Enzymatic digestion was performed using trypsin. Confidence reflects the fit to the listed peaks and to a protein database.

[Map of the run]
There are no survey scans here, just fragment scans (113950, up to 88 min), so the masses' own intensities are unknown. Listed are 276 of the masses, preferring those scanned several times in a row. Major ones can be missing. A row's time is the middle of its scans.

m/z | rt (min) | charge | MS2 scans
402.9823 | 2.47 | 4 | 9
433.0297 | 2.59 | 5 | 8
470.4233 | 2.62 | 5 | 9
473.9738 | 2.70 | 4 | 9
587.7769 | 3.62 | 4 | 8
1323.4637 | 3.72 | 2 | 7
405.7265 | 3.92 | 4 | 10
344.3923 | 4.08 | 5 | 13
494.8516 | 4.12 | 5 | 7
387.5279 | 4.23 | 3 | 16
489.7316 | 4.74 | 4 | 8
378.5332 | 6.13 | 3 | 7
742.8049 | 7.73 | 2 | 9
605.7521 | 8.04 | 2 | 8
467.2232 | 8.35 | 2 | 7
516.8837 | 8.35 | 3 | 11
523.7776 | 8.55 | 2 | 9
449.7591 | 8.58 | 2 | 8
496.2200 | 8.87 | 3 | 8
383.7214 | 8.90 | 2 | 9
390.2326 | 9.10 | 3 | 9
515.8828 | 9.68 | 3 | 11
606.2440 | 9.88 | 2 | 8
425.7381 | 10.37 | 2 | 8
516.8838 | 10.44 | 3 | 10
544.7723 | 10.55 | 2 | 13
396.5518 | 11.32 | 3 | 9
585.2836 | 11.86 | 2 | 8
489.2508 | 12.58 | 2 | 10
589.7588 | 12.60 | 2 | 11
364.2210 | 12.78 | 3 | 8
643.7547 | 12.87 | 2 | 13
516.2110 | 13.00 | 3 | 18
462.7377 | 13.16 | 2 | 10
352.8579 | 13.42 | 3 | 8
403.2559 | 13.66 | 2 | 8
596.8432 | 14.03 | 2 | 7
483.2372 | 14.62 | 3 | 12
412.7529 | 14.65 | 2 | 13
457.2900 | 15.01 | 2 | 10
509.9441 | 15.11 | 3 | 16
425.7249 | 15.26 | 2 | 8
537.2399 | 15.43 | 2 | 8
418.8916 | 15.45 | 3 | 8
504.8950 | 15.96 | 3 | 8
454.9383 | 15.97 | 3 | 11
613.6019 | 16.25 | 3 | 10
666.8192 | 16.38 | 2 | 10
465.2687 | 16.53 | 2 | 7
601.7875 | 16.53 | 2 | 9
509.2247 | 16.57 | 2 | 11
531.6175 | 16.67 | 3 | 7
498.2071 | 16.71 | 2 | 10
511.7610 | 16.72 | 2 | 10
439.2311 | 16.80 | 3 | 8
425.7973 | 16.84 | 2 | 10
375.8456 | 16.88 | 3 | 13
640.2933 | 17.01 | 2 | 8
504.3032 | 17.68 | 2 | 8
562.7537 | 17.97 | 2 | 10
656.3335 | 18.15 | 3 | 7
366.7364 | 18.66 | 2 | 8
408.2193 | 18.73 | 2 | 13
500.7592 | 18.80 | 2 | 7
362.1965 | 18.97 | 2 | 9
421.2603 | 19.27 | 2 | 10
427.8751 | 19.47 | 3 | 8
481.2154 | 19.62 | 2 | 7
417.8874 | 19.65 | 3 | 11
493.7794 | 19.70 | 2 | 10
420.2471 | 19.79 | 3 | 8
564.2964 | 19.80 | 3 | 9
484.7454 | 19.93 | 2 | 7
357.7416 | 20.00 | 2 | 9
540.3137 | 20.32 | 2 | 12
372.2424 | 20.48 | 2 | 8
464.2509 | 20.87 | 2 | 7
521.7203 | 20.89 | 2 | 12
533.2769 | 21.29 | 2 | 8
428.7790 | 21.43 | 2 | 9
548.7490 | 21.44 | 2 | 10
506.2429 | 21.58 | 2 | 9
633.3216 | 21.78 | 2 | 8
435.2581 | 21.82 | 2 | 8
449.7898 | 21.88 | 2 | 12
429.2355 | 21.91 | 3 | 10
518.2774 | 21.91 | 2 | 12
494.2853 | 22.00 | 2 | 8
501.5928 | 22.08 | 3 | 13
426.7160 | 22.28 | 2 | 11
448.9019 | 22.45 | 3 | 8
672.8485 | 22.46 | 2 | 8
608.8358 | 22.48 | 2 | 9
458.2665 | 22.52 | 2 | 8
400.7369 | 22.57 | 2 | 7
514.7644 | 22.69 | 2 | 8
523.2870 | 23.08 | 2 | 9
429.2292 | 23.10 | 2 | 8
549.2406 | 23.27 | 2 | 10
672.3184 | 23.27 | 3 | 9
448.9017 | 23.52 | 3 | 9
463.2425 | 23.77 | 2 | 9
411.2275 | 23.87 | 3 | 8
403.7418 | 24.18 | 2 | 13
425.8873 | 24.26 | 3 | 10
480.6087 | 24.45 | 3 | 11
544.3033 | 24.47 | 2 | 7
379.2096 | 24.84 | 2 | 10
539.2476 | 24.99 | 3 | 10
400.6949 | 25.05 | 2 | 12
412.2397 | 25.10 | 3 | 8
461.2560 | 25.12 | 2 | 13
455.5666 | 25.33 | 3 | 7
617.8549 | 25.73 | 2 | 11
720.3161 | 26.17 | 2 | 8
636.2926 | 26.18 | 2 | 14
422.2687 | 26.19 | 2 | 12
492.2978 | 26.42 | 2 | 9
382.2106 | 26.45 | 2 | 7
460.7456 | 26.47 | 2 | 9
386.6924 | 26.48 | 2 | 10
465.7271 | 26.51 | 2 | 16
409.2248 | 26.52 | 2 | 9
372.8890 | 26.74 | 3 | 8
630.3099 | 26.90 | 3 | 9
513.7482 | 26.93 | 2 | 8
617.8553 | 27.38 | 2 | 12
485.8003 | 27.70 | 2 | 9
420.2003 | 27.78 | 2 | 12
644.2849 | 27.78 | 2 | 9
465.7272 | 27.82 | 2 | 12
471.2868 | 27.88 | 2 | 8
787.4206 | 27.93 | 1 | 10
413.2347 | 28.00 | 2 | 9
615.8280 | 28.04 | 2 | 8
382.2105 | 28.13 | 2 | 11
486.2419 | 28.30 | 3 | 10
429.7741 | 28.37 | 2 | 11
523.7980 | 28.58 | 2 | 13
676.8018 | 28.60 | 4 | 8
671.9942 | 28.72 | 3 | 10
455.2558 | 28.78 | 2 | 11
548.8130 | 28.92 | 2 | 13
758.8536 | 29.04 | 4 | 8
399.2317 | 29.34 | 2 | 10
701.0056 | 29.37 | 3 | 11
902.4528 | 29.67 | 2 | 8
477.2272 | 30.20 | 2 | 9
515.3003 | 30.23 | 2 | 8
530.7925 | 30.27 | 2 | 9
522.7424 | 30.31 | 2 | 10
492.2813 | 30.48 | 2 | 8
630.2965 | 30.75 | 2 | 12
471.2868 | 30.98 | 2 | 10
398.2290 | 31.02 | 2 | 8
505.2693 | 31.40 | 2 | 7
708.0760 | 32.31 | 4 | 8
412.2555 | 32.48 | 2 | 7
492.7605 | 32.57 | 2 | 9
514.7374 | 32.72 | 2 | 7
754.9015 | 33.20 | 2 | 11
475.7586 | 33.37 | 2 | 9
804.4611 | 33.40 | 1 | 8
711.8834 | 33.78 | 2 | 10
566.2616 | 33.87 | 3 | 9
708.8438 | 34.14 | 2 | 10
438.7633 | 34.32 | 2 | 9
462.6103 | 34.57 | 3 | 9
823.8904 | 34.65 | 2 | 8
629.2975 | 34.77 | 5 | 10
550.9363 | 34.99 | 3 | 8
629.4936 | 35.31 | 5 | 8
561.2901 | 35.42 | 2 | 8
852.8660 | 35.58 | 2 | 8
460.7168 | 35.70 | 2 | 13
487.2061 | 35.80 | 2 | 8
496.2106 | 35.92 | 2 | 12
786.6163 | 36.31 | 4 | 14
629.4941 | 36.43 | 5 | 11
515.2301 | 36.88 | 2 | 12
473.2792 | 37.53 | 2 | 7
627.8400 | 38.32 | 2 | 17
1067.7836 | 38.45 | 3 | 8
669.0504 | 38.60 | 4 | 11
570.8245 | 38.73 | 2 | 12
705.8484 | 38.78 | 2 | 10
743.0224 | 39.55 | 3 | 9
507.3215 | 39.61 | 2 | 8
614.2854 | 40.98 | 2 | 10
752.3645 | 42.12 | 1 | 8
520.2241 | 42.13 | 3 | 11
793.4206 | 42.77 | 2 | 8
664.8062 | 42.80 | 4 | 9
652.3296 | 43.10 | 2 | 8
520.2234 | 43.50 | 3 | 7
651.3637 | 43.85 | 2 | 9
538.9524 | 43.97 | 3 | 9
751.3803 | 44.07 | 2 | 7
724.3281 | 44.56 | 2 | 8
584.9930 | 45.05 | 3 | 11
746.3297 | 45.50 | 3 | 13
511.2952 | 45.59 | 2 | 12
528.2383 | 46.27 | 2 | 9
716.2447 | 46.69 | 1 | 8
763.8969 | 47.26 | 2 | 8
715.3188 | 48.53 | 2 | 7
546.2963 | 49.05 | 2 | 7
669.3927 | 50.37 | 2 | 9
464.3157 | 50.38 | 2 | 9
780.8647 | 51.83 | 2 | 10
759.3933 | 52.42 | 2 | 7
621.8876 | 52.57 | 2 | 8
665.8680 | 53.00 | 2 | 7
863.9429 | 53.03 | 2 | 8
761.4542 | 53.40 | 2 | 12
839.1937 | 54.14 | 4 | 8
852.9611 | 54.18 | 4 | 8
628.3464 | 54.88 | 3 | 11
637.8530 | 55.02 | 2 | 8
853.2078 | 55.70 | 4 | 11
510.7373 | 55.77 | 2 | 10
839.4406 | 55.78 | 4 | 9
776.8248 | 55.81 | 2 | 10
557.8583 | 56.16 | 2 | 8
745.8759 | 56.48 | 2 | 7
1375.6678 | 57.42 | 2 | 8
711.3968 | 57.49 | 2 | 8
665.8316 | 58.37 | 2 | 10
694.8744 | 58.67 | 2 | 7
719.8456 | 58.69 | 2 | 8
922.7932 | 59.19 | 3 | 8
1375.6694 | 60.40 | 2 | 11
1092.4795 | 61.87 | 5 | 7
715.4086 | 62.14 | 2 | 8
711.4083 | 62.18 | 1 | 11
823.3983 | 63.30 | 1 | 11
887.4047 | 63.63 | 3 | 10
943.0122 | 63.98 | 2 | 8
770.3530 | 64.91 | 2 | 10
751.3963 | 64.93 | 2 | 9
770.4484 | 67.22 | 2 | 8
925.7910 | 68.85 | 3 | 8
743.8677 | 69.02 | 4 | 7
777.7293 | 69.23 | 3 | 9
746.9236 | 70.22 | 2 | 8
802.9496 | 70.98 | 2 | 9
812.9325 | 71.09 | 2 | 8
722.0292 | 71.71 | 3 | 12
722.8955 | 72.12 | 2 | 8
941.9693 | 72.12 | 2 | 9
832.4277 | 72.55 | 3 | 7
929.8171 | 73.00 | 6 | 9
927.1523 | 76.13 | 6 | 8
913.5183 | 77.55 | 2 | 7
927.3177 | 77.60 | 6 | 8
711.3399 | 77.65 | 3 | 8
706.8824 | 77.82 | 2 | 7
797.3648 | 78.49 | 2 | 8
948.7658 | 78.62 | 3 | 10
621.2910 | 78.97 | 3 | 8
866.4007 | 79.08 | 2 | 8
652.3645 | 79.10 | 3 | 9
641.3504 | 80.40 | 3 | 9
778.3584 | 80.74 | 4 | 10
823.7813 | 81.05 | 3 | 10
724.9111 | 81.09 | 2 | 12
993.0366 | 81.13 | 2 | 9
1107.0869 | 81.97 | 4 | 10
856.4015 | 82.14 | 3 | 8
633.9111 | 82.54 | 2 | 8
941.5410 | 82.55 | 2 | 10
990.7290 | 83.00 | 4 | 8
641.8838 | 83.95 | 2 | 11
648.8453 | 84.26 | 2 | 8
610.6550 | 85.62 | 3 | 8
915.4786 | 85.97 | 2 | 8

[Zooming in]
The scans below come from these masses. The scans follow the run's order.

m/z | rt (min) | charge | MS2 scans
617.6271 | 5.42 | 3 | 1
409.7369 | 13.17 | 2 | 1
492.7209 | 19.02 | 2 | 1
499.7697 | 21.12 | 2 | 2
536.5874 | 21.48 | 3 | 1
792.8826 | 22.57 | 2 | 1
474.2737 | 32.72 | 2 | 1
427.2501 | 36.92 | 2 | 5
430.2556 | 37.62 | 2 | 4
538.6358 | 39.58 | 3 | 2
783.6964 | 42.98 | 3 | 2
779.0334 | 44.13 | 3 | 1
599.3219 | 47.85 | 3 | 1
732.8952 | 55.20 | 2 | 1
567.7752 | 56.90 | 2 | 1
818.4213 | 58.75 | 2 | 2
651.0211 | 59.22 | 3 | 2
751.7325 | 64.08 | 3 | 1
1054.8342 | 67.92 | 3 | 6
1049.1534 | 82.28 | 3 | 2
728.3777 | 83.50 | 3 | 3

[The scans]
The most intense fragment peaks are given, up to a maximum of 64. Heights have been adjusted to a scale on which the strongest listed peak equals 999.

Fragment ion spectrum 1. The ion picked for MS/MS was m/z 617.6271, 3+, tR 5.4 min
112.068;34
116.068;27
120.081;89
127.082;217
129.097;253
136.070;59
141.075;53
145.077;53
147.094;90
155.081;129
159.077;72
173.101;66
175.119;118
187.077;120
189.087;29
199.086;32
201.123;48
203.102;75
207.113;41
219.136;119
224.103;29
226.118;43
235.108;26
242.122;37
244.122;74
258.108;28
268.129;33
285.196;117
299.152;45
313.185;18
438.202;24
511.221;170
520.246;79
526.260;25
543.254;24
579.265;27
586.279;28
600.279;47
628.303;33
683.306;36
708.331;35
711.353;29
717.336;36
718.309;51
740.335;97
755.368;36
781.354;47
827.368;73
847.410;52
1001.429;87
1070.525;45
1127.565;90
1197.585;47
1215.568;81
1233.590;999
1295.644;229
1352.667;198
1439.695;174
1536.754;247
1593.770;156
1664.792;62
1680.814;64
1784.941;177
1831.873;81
Peptide call: GEAGPSGPAGPTGARGAP(+15.99)GDR - less likely, 25%; GEAGPSGPAGP(+15.99)TGARGAPGDR - less likely, 10%; something else - more likely than not, 65%
The doubt is over which residue is modified.
Peaks accounted for, assuming the first:
- y1, 175.119
- y11, 1070.525
- y14, 1295.644
- y15, 1352.667
- y16, 1439.695
- y17, 1536.754
- y18, 1593.770
- b3, 258.108
- b10, 781.354
- y16-18^2, 711.353
- a2, 159.077
- internal-AGP, 226.118

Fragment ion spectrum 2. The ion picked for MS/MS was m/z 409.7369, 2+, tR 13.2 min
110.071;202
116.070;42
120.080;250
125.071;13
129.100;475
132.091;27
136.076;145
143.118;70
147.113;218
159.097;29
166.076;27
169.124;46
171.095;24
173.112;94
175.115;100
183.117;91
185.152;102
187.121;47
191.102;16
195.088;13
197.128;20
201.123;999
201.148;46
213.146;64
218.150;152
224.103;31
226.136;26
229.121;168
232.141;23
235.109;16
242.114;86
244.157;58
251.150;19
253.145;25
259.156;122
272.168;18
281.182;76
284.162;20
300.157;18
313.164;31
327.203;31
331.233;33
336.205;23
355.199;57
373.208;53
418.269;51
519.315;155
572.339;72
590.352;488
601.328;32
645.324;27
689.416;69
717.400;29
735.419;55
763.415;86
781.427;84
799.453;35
Peptide call: DLATSIAK - highly likely, 90%
Peaks accounted for:
- y1, 147.113
- y2, 218.150
- y3, 331.233
- y4, 418.269
- y5, 519.315
- y6, 590.352
- b2, 229.121
- b3, 300.157
- b6, 601.328
- y6-18, 572.339
- a2, 201.123
- internal-LATS, 373.208

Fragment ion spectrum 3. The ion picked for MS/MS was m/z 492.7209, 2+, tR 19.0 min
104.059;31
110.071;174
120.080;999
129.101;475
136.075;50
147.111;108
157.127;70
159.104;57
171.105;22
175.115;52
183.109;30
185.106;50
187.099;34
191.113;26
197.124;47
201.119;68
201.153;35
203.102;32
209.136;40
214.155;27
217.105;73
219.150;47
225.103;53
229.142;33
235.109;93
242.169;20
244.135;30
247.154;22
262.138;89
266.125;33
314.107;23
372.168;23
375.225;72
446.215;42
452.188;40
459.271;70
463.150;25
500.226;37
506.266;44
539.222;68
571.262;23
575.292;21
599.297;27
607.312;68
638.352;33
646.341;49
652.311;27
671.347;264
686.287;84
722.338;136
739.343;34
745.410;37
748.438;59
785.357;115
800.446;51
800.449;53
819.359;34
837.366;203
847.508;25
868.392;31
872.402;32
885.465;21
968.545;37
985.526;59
Peptide call: FDDTMLDK - almost certain, 99%
Peaks accounted for:
- y1, 147.111
- y2, 262.138
- y3, 375.225
- y4, 506.266
- y5, 607.312
- y6, 722.338
- y7, 837.366
- y1-18, 129.101
- y7-18, 819.359
- a2, 235.109
- internal-DDTM, 463.150
- F immonium, 120.080

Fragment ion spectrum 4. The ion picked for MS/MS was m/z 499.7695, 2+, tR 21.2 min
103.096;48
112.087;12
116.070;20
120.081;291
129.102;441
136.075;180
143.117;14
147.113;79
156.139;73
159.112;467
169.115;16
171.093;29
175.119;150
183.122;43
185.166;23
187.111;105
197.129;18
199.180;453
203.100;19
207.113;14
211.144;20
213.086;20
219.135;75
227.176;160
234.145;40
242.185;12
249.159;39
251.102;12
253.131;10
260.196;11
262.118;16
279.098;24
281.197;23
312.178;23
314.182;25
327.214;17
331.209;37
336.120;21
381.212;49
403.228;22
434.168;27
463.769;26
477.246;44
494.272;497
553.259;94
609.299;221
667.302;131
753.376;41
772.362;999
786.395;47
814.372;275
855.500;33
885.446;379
Peptide call: ILYDYGVR - almost certain, 99%
Peaks accounted for:
- y1, 175.119
- y3, 331.209
- y4, 494.272
- y5, 609.299
- y6, 772.362
- y7, 885.446
- b2, 227.176
- y3-17, 314.182
- y4-17, 477.246
- a2, 199.180
- internal-YD-28, 251.102
- internal-YD, 279.098
- internal-DYG, 336.120
- R-17 immonium, 112.087
- Y immonium, 136.075

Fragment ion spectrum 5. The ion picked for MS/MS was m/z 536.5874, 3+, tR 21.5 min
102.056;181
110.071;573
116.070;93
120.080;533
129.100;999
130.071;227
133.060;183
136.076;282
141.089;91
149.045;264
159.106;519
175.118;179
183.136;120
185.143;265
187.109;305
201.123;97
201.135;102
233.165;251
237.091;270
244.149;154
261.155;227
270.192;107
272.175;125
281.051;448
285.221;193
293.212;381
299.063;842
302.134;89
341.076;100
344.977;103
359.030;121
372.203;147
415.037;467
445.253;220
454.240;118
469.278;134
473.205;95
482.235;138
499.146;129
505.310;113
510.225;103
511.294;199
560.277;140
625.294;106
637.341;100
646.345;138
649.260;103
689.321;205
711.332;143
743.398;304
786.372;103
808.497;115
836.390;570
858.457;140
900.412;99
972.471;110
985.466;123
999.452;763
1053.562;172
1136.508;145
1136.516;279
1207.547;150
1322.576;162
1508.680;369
Peptide call: VSVDAHYFEDGNVR - almost certain, 99%
Peaks accounted for:
- y1, 175.118
- y4, 445.253
- y5, 560.277
- y6, 689.321
- y7, 836.390
- y8, 999.452
- y9, 1136.508
- y10, 1207.547
- y11, 1322.576
- y12^2, 711.332
- y13, 1508.680
- b2, 187.109
- internal-SVD, 302.134
- E immonium, 102.056
- H immonium, 110.071
- F immonium, 120.080
- Y immonium, 136.076

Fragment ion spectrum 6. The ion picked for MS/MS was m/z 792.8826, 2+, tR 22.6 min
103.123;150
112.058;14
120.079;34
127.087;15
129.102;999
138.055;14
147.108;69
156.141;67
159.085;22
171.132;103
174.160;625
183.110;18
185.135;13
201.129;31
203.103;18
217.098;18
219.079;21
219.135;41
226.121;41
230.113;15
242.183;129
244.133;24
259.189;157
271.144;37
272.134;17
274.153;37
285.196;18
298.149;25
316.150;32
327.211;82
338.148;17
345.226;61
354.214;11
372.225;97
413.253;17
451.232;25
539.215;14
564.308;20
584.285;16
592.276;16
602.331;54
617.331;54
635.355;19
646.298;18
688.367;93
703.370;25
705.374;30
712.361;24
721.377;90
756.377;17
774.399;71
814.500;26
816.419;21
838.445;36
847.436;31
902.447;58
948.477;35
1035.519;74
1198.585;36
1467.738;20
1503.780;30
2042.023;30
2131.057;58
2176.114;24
Peptide call: LSDAYSTGSSLMPQK - highly likely, 90%
Peaks accounted for:
- y3, 372.225
- y6, 703.370
- y8, 847.436
- y9, 948.477
- y10, 1035.519
- y11, 1198.585
- b3, 316.150
- y1-18, 129.102
- y3-18, 354.214
- b2-18, 183.110

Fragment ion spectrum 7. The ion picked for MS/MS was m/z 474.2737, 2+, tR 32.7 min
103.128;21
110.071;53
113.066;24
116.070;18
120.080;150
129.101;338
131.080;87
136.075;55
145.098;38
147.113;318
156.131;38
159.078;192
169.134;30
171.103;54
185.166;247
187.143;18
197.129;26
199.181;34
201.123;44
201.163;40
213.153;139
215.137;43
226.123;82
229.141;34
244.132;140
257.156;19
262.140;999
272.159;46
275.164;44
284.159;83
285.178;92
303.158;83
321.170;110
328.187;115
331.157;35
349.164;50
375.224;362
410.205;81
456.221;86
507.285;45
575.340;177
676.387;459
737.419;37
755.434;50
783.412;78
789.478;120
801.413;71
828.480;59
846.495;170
Peptide call: TGLTSLIDK - almost certain, 99%
Peaks accounted for:
- y1, 147.113
- y2, 262.140
- y3, 375.224
- y5, 575.340
- y6, 676.387
- y7, 789.478
- y8, 846.495
- b2, 159.078
- b3, 272.159
- y1-18, 129.101
- y2-18, 244.132
- y8-18, 828.480
- b8-18, 783.412
- a2, 131.080
- internal-LT-28, 187.143
- internal-LT-18, 197.129
- internal-SL, 201.123
- internal-LT, 215.137

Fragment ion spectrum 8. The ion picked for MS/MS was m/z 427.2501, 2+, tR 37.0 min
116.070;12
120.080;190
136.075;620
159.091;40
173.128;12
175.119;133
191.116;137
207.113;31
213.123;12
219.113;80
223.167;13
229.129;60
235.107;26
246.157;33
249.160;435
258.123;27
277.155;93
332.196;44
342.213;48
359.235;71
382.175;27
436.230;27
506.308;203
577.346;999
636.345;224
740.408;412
Peptide call: LYAFLAR - almost certain, 99%
Peaks accounted for:
- y1, 175.119
- y2, 246.157
- y4, 506.308
- y5, 577.346
- y6, 740.408
- b2, 277.155
- y2-17, 229.129
- y3-17, 342.213
- a2, 249.160
- internal-AF-28, 191.116
- internal-YA-28, 207.113
- internal-AF, 219.113
- internal-YA, 235.107
- internal-AFL, 332.196
- internal-YAF, 382.175
- F immonium, 120.080
- Y immonium, 136.075

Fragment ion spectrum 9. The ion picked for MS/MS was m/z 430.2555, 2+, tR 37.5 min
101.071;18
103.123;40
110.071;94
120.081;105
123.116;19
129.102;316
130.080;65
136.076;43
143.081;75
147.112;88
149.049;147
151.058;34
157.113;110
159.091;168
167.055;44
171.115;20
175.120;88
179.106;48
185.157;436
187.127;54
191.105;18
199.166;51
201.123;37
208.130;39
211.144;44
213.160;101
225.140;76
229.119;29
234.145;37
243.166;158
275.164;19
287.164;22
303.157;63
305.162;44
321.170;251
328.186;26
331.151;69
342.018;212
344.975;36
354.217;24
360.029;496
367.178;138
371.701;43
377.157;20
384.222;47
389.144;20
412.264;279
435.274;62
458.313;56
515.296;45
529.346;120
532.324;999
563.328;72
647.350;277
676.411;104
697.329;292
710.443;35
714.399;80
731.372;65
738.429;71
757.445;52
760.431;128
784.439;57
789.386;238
Peptide call: VLDPIFR - highly likely, 95%
Peaks accounted for:
- y1, 175.120
- y3, 435.274
- y4, 532.324
- y5, 647.350
- y6, 760.431
- b2, 213.160
- b3, 328.186
- y2-17, 305.162
- y4-17, 515.296
- F immonium, 120.081

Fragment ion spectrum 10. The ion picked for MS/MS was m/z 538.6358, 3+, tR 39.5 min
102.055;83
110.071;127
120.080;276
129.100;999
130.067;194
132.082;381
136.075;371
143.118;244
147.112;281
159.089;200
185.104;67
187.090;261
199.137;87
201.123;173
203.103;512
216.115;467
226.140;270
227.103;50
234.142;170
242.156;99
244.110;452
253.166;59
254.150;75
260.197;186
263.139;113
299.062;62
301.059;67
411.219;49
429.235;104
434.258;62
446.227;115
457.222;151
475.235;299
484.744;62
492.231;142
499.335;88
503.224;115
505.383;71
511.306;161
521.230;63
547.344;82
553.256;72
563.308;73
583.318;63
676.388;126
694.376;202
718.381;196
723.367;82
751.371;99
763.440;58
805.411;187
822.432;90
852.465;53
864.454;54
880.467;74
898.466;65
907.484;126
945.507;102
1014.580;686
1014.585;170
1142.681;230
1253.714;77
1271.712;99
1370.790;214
Peptide call: GWVEKPQILESISK - almost certain, 99%
Peaks accounted for:
- y1, 147.112
- y2, 234.142
- y4, 434.258
- y5, 563.308
- y6, 676.388
- y9, 1014.585
- y10, 1142.681
- y11, 1271.712
- y12, 1370.790
- b2, 244.110
- y11-18, 1253.714
- a2, 216.115
- E immonium, 102.055
- W immonium, 159.089

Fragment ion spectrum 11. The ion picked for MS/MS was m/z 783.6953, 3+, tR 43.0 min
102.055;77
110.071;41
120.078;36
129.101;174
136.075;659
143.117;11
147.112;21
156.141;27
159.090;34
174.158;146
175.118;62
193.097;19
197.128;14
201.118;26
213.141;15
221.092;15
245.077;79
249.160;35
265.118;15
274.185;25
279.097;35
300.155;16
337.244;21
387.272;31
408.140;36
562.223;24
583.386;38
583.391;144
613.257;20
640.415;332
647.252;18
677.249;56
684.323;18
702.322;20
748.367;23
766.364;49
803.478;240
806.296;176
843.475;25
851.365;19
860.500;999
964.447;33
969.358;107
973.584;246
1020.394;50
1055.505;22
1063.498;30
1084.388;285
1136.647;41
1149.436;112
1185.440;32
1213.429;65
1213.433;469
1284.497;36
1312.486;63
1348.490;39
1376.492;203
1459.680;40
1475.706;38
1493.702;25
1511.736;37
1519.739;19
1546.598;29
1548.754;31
Peptide call: M(+15.99)REEDEYDEYIGYGPVLVR - almost certain, 99%
Peaks accounted for:
- y1, 175.118
- y2, 274.185
- y3, 387.272
- y5, 583.391
- y6, 640.415
- y7, 803.478
- y8, 860.500
- y9, 973.584
- y10, 1136.647
- b4, 562.223
- b5, 677.249
- b6, 806.296
- b7, 969.358
- b8, 1084.388
- b9, 1213.433
- b10, 1376.492
- b12, 1546.598
- y8-17, 843.475
- b5-64, 613.257
- b8-64, 1020.394
- b9-64, 1149.436
- b10-64, 1312.486
- a9, 1185.440
- a10, 1348.490
- internal-GY-28, 193.097
- internal-PV, 197.128
- internal-GY, 221.092
- internal-ED, 245.077
- internal-YD, 279.097
- internal-DEY, 408.140
- E immonium, 102.055
- Y immonium, 136.075

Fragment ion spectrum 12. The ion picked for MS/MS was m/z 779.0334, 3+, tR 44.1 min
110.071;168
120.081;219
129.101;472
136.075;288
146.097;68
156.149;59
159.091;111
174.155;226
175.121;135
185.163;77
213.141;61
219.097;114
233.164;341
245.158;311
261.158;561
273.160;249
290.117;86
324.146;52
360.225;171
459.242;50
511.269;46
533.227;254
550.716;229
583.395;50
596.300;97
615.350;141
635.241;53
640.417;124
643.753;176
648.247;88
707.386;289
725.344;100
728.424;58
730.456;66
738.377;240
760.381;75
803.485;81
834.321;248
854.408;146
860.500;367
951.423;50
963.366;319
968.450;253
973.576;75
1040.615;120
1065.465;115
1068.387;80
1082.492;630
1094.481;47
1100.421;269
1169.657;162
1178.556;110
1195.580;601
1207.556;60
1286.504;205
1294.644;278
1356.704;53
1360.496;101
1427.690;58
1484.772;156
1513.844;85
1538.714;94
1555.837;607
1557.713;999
Peptide call: MREEDEYDEYIGYGPVLVR with an M+2 precursor - highly likely, 90%
Peaks accounted for:
- y1, 175.121
- y5, 583.395
- y6, 640.417
- y7, 803.485
- y8, 860.500
- y9, 973.576
- b8, 1068.387
- b10, 1360.496
- Y immonium, 136.075

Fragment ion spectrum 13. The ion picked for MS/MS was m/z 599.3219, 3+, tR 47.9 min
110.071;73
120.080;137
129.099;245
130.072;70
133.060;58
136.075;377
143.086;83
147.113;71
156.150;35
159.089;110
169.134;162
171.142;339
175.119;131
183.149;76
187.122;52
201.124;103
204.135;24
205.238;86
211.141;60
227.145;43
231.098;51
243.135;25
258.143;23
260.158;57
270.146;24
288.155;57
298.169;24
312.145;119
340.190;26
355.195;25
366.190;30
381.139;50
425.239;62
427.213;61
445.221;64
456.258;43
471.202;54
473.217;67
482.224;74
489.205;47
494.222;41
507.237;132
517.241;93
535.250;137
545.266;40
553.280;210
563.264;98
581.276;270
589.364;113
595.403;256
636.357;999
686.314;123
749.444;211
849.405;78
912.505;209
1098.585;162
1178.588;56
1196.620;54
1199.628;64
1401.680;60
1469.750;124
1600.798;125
Peptide call: VVPVDSTWYLPNLHR - almost certain, 99%
Peaks accounted for:
- y1, 175.119
- y5, 636.357
- y6, 749.444
- y7, 912.505
- y8, 1098.585
- y9, 1199.628
- y11, 1401.680
- internal-PVDSTW, 686.314
- H immonium, 110.071
- Y immonium, 136.075
- W immonium, 159.089

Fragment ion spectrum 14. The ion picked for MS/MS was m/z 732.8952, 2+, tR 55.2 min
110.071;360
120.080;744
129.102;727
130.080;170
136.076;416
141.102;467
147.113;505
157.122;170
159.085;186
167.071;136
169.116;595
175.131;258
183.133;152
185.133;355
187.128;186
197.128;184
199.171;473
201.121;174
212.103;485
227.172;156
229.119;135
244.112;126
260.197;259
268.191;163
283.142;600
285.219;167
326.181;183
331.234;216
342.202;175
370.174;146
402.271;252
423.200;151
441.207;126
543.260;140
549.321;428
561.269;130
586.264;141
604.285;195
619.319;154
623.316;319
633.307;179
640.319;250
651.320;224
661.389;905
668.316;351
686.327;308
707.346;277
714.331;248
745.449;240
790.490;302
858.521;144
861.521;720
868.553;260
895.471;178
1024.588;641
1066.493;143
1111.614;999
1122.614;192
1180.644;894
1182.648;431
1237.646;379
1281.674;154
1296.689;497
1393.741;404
Peptide call: APNASYAQIFAALK - almost certain, 99%
Peaks accounted for:
- y1, 147.113
- y2, 260.197
- y3, 331.234
- y4, 402.271
- y7, 790.490
- y8, 861.521
- y9, 1024.588
- y10, 1111.614
- y11, 1182.648
- y12, 1296.689
- y13, 1393.741
- b3, 283.142
- b5, 441.207
- y1-18, 129.102
- b5-18, 423.200
- b6-18, 586.264
- a2, 141.102
- internal-PNAS, 370.174
- F immonium, 120.080
- Y immonium, 136.076

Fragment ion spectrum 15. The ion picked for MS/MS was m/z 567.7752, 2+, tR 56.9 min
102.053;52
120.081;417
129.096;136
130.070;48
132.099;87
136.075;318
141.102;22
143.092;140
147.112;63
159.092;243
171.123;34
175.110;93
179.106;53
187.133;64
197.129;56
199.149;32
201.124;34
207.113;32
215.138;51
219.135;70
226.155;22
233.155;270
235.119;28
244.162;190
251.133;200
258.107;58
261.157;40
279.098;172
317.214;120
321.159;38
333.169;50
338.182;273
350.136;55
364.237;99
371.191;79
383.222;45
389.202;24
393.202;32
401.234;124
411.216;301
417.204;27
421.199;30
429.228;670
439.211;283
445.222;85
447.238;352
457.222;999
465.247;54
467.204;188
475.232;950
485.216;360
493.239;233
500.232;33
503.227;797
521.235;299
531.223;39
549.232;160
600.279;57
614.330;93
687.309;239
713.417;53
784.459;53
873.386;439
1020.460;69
Peptide call: LFWSFDYR with an M+1 precursor - almost certain, 98%
Peaks accounted for:
- y2, 338.182
- y4, 600.279
- y5, 687.309
- y6, 873.386
- y7, 1020.460
- b2, 261.157
- b3, 447.238
- y2-17, 321.159
- b3-18, 429.228
- internal-SFD, 350.136
- F immonium, 120.081
- Y immonium, 136.075
- W immonium, 159.092

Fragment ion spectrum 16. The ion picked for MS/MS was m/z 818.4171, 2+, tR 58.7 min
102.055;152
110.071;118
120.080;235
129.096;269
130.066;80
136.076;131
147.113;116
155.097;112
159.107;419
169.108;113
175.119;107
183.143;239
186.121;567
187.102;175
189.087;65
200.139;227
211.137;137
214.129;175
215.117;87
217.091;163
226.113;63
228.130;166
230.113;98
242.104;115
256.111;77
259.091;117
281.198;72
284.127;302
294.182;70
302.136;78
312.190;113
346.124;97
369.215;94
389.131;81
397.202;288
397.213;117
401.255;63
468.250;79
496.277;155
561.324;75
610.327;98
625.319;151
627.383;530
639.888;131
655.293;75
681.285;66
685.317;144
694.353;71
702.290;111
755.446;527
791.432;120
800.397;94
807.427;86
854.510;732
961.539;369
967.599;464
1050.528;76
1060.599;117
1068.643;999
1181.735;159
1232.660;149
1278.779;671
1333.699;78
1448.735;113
Peptide call: SVDTGDVGLMVLDSVK with an M+1 precursor - highly likely, 90%
Peaks accounted for:
- y1, 147.113
- y5, 561.324
- y7, 791.432
- y9, 961.539
- y10, 1060.599
- y12, 1232.660
- y13, 1333.699
- y14, 1448.735
- b3, 302.136
- b3-18, 284.127

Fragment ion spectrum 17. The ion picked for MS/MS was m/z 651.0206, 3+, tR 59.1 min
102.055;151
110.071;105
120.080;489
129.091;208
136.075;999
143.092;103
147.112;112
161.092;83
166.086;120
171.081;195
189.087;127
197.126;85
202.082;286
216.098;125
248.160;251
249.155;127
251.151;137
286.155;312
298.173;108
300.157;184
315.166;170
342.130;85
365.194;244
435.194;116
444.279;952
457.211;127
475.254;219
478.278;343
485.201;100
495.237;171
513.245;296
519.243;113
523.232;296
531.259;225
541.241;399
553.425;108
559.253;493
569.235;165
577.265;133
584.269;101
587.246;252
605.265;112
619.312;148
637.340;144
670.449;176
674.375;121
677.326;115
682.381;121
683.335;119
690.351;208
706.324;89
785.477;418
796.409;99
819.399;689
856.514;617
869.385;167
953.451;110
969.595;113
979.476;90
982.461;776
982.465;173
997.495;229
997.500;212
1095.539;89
Peptide call: LHNIPDEYLADLLPVTK - almost certain, 99%
Peaks accounted for:
- y1, 147.112
- y2, 248.160
- y4, 444.279
- y6, 670.449
- y7, 785.477
- y8, 856.514
- y9, 969.595
- b2, 251.151
- b3, 365.194
- b4, 478.278
- b6, 690.351
- b7, 819.399
- b8, 982.461
- b9, 1095.539
- internal-LAD, 300.157
- internal-PDE, 342.130
- E immonium, 102.055
- H immonium, 110.071
- Y immonium, 136.075

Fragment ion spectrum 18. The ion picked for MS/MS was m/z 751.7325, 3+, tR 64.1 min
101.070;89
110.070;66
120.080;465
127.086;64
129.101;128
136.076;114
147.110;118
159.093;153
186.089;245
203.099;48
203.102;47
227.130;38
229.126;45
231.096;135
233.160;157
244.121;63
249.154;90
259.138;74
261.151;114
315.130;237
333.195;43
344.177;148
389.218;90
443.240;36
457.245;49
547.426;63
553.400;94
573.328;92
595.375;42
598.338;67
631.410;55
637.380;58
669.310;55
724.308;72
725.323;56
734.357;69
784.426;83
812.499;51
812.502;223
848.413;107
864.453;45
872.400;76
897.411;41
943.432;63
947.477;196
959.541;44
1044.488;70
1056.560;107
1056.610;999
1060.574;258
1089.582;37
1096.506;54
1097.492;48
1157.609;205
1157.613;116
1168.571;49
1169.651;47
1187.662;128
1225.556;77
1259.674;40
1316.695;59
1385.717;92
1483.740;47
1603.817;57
Peptide call: FLQFIAFTDLPEEKPITDK with an M+1 precursor - more likely than not, 80%; something else - less likely, 20%
Peaks accounted for:
- y1, 147.110
- y5, 573.328
- y9, 1056.560
- y10, 1169.651
- y12, 1385.717
- y14, 1603.817
- b3, 389.218
- a2, 233.160
- Q immonium, 101.070
- F immonium, 120.080

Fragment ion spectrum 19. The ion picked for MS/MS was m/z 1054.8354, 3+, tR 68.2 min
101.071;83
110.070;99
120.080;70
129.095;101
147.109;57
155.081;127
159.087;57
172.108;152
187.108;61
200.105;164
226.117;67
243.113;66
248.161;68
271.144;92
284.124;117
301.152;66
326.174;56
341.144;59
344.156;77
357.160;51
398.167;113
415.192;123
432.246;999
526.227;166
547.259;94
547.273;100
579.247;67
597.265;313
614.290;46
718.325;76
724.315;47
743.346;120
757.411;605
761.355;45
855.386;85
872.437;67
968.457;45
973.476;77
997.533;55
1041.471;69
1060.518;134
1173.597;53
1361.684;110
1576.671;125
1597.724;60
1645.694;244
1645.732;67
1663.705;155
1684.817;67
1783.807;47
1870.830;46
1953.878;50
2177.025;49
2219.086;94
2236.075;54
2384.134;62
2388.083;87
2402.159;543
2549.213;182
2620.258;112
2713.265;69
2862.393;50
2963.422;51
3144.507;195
Peptide call: QATGGQAFPQMVFDHWSTLSTDPLDPSTK - almost certain, 99%
Peaks accounted for:
- y2, 248.161
- y4, 432.246
- y5, 547.273
- y7, 757.411
- y8, 872.437
- y9, 973.476
- y10, 1060.518
- y11, 1173.597
- y13, 1361.684
- y15, 1684.817
- y19, 2177.025
- y21, 2402.159
- y22, 2549.213
- y23, 2620.258
- y27, 2963.422
- b2, 200.105
- b3, 301.152
- b5, 415.192
- b7, 614.290
- b8, 761.355
- y21-18, 2384.134
- b3-17, 284.124
- b4-17, 341.144
- b5-17, 398.167
- b6-17, 526.227
- b7-17, 597.265
- b8-18, 743.346
- b10-18, 968.457
- b15-18, 1597.724
- b16-18, 1783.807
- b17-18, 1870.830
- b22-18, 2388.083
- b25-18, 2713.265
- a1, 101.071
- a2, 172.108
- internal-PQ, 226.117
- internal-DPL, 326.174
- internal-TGGQ, 344.156
- internal-PQM, 357.160
- internal-PQMVFD, 718.325
- H immonium, 110.070
- F immonium, 120.080

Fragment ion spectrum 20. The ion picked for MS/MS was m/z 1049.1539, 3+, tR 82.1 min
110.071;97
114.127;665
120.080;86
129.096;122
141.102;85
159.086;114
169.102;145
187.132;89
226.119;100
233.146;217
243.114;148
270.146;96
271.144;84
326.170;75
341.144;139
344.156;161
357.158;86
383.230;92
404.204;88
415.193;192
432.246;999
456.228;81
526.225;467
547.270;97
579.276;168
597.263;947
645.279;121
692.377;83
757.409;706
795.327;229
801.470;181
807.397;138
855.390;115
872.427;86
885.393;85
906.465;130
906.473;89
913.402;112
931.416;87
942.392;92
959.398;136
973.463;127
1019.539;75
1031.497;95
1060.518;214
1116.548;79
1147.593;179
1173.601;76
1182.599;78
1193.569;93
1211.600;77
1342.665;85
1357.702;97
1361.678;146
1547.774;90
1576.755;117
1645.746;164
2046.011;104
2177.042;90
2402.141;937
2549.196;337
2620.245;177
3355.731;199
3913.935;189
Relative to scan 19, the neutral mass is about 17.04 Da lighter. The peaks in common include that scan's y8, y10, y11, y13, y19, y21, y22 and y23.
Peptide call: (-17.03)-QATGGQAFPQMVFDHWSTLSTDPLDPSTK - almost certain, 99%
Peaks accounted for:
- y4, 432.246
- y5, 547.270
- y7, 757.409
- y8, 872.427
- y10, 1060.518
- y11, 1173.601
- y13, 1361.678
- y14, 1547.774
- y18, 2046.011
- y19, 2177.042
- y21, 2402.141
- y22, 2549.196
- y23, 2620.245
- b4, 341.144
- b6, 526.225
- b7, 597.263
- internal-PQ, 226.119
- internal-DPL, 326.170
- internal-TGGQ, 344.156
- internal-PQM, 357.158
- internal-PQMV, 456.228
- H immonium, 110.071
- F immonium, 120.080

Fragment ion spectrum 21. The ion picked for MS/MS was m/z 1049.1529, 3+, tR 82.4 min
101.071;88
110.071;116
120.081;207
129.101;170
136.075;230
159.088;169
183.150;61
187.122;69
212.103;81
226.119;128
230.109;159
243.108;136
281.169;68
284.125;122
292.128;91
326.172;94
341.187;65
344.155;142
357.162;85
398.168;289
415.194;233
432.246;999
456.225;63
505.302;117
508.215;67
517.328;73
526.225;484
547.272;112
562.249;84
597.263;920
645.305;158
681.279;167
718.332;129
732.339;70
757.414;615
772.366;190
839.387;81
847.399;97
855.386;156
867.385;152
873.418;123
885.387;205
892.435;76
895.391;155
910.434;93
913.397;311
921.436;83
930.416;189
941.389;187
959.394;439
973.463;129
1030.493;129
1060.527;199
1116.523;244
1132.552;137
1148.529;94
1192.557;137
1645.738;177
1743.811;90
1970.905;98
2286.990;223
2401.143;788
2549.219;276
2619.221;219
Peptide call: QATGGQ(-17.03)AFPQMVFDHWSTLSTDPLDPSTK - less likely, 35%; something else - more likely than not, 65%
Peaks accounted for:
- y4, 432.246
- y5, 547.272
- y7, 757.414
- y10, 1060.527
- y22, 2549.219
- b5, 415.194
- b6, 526.225
- b7, 597.263
- y1-18, 129.101
- y21-18^2, 1192.557
- b3-17, 284.125
- b5-17, 398.168
- b6-18, 508.215
- a1, 101.071
- internal-DPL, 326.172
- internal-PQM, 357.162
- internal-PQMV, 456.225
- H immonium, 110.071
- F immonium, 120.081

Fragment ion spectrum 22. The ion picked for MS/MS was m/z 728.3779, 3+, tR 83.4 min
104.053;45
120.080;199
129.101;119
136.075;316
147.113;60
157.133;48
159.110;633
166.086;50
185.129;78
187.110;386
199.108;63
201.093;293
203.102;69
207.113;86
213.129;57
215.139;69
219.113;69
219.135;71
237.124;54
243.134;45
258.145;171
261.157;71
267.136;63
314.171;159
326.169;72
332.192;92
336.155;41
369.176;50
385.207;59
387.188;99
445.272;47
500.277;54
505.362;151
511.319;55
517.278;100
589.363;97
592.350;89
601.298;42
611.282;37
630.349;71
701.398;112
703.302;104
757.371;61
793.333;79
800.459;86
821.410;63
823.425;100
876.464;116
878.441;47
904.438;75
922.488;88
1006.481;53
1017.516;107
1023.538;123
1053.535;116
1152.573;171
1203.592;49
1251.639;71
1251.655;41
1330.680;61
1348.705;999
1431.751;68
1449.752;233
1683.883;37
Peptide call: SVAELAYTPVEFFHFIANK - almost certain, 99%
Peaks accounted for:
- y1, 147.113
- y2, 261.157
- y3, 332.192
- y4, 445.272
- y5, 592.350
- y7, 876.464
- y8, 1023.538
- y9, 1152.573
- y10, 1251.655
- y11, 1348.705
- y12, 1449.752
- y14, 1683.883
- b2, 187.110
- b3, 258.145
- b4, 387.188
- b5, 500.277
- y1-18, 129.101
- y11-18, 1330.680
- y12-18, 1431.751
- b4-18, 369.176
- a2, 159.110
- internal-LA-28, 157.133
- internal-LA, 185.129
- internal-TP, 199.108
- internal-EL-28, 215.139
- internal-EL, 243.134
- internal-AEL, 314.171
- internal-PVE, 326.169
- internal-AYT, 336.155
- internal-AELA, 385.207
- internal-PVEFFH, 757.371
- F immonium, 120.080
- Y immonium, 136.075

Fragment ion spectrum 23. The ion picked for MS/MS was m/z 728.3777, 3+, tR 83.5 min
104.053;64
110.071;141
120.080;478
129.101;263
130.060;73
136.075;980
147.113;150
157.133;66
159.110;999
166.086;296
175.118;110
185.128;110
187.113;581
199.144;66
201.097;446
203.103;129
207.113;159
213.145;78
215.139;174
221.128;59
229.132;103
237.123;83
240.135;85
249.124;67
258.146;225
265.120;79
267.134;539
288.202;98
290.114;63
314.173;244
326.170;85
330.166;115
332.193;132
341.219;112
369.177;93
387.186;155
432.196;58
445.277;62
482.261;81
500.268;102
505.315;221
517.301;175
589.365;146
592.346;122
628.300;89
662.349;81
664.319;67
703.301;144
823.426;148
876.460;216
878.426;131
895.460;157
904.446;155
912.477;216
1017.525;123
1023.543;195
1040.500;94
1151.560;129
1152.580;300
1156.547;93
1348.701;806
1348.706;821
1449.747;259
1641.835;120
The same precursor as scan 22 and at about the same time. The peaks in common include scan 22's y1, y3, y4, y5, y8, y9, y11 and y12.
Peptide call: SVAELAYTPVEFFHFIANK - almost certain, 99%
Peaks accounted for:
- y1, 147.113
- y3, 332.193
- y4, 445.277
- y5, 592.346
- y8, 1023.543
- y9, 1152.580
- y11, 1348.706
- y12, 1449.747
- b3, 258.146
- b4, 387.186
- b5, 500.268
- y1-18, 129.101
- b3-18, 240.135
- b4-18, 369.177
- b5-18, 482.261
- a2, 159.110
- internal-LA-28, 157.133
- internal-LA, 185.128
- internal-YT-28, 237.123
- internal-YT, 265.120
- internal-AEL, 314.173
- internal-PVE, 326.170
- H immonium, 110.071
- F immonium, 120.080
- Y immonium, 136.075

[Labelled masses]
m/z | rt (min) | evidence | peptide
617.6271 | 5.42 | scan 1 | GEAGPSGPAGPTGARGAP(+15.99)GDR (only a guess)
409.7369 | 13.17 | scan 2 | DLATSIAK
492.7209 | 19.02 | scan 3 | FDDTMLDK
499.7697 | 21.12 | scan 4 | ILYDYGVR
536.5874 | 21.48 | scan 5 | VSVDAHYFEDGNVR
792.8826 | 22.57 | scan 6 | LSDAYSTGSSLMPQK
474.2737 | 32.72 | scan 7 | TGLTSLIDK
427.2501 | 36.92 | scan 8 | LYAFLAR
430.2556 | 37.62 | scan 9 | VLDPIFR
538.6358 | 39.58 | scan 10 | GWVEKPQILESISK
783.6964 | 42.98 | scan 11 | M(+15.99)REEDEYDEYIGYGPVLVR
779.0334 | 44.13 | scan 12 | MREEDEYDEYIGYGPVLVR with an M+2 precursor
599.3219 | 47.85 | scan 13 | VVPVDSTWYLPNLHR
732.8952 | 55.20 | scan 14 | APNASYAQIFAALK
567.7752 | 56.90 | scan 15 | LFWSFDYR with an M+1 precursor
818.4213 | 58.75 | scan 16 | SVDTGDVGLMVLDSVK with an M+1 precursor
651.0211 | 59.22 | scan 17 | LHNIPDEYLADLLPVTK
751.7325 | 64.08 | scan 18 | FLQFIAFTDLPEEKPITDK with an M+1 precursor (uncertain)
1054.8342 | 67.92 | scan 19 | QATGGQAFPQMVFDHWSTLSTDPLDPSTK
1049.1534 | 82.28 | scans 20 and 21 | (-17.03)-QATGGQAFPQMVFDHWSTLSTDPLDPSTK
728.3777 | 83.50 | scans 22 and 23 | SVAELAYTPVEFFHFIANK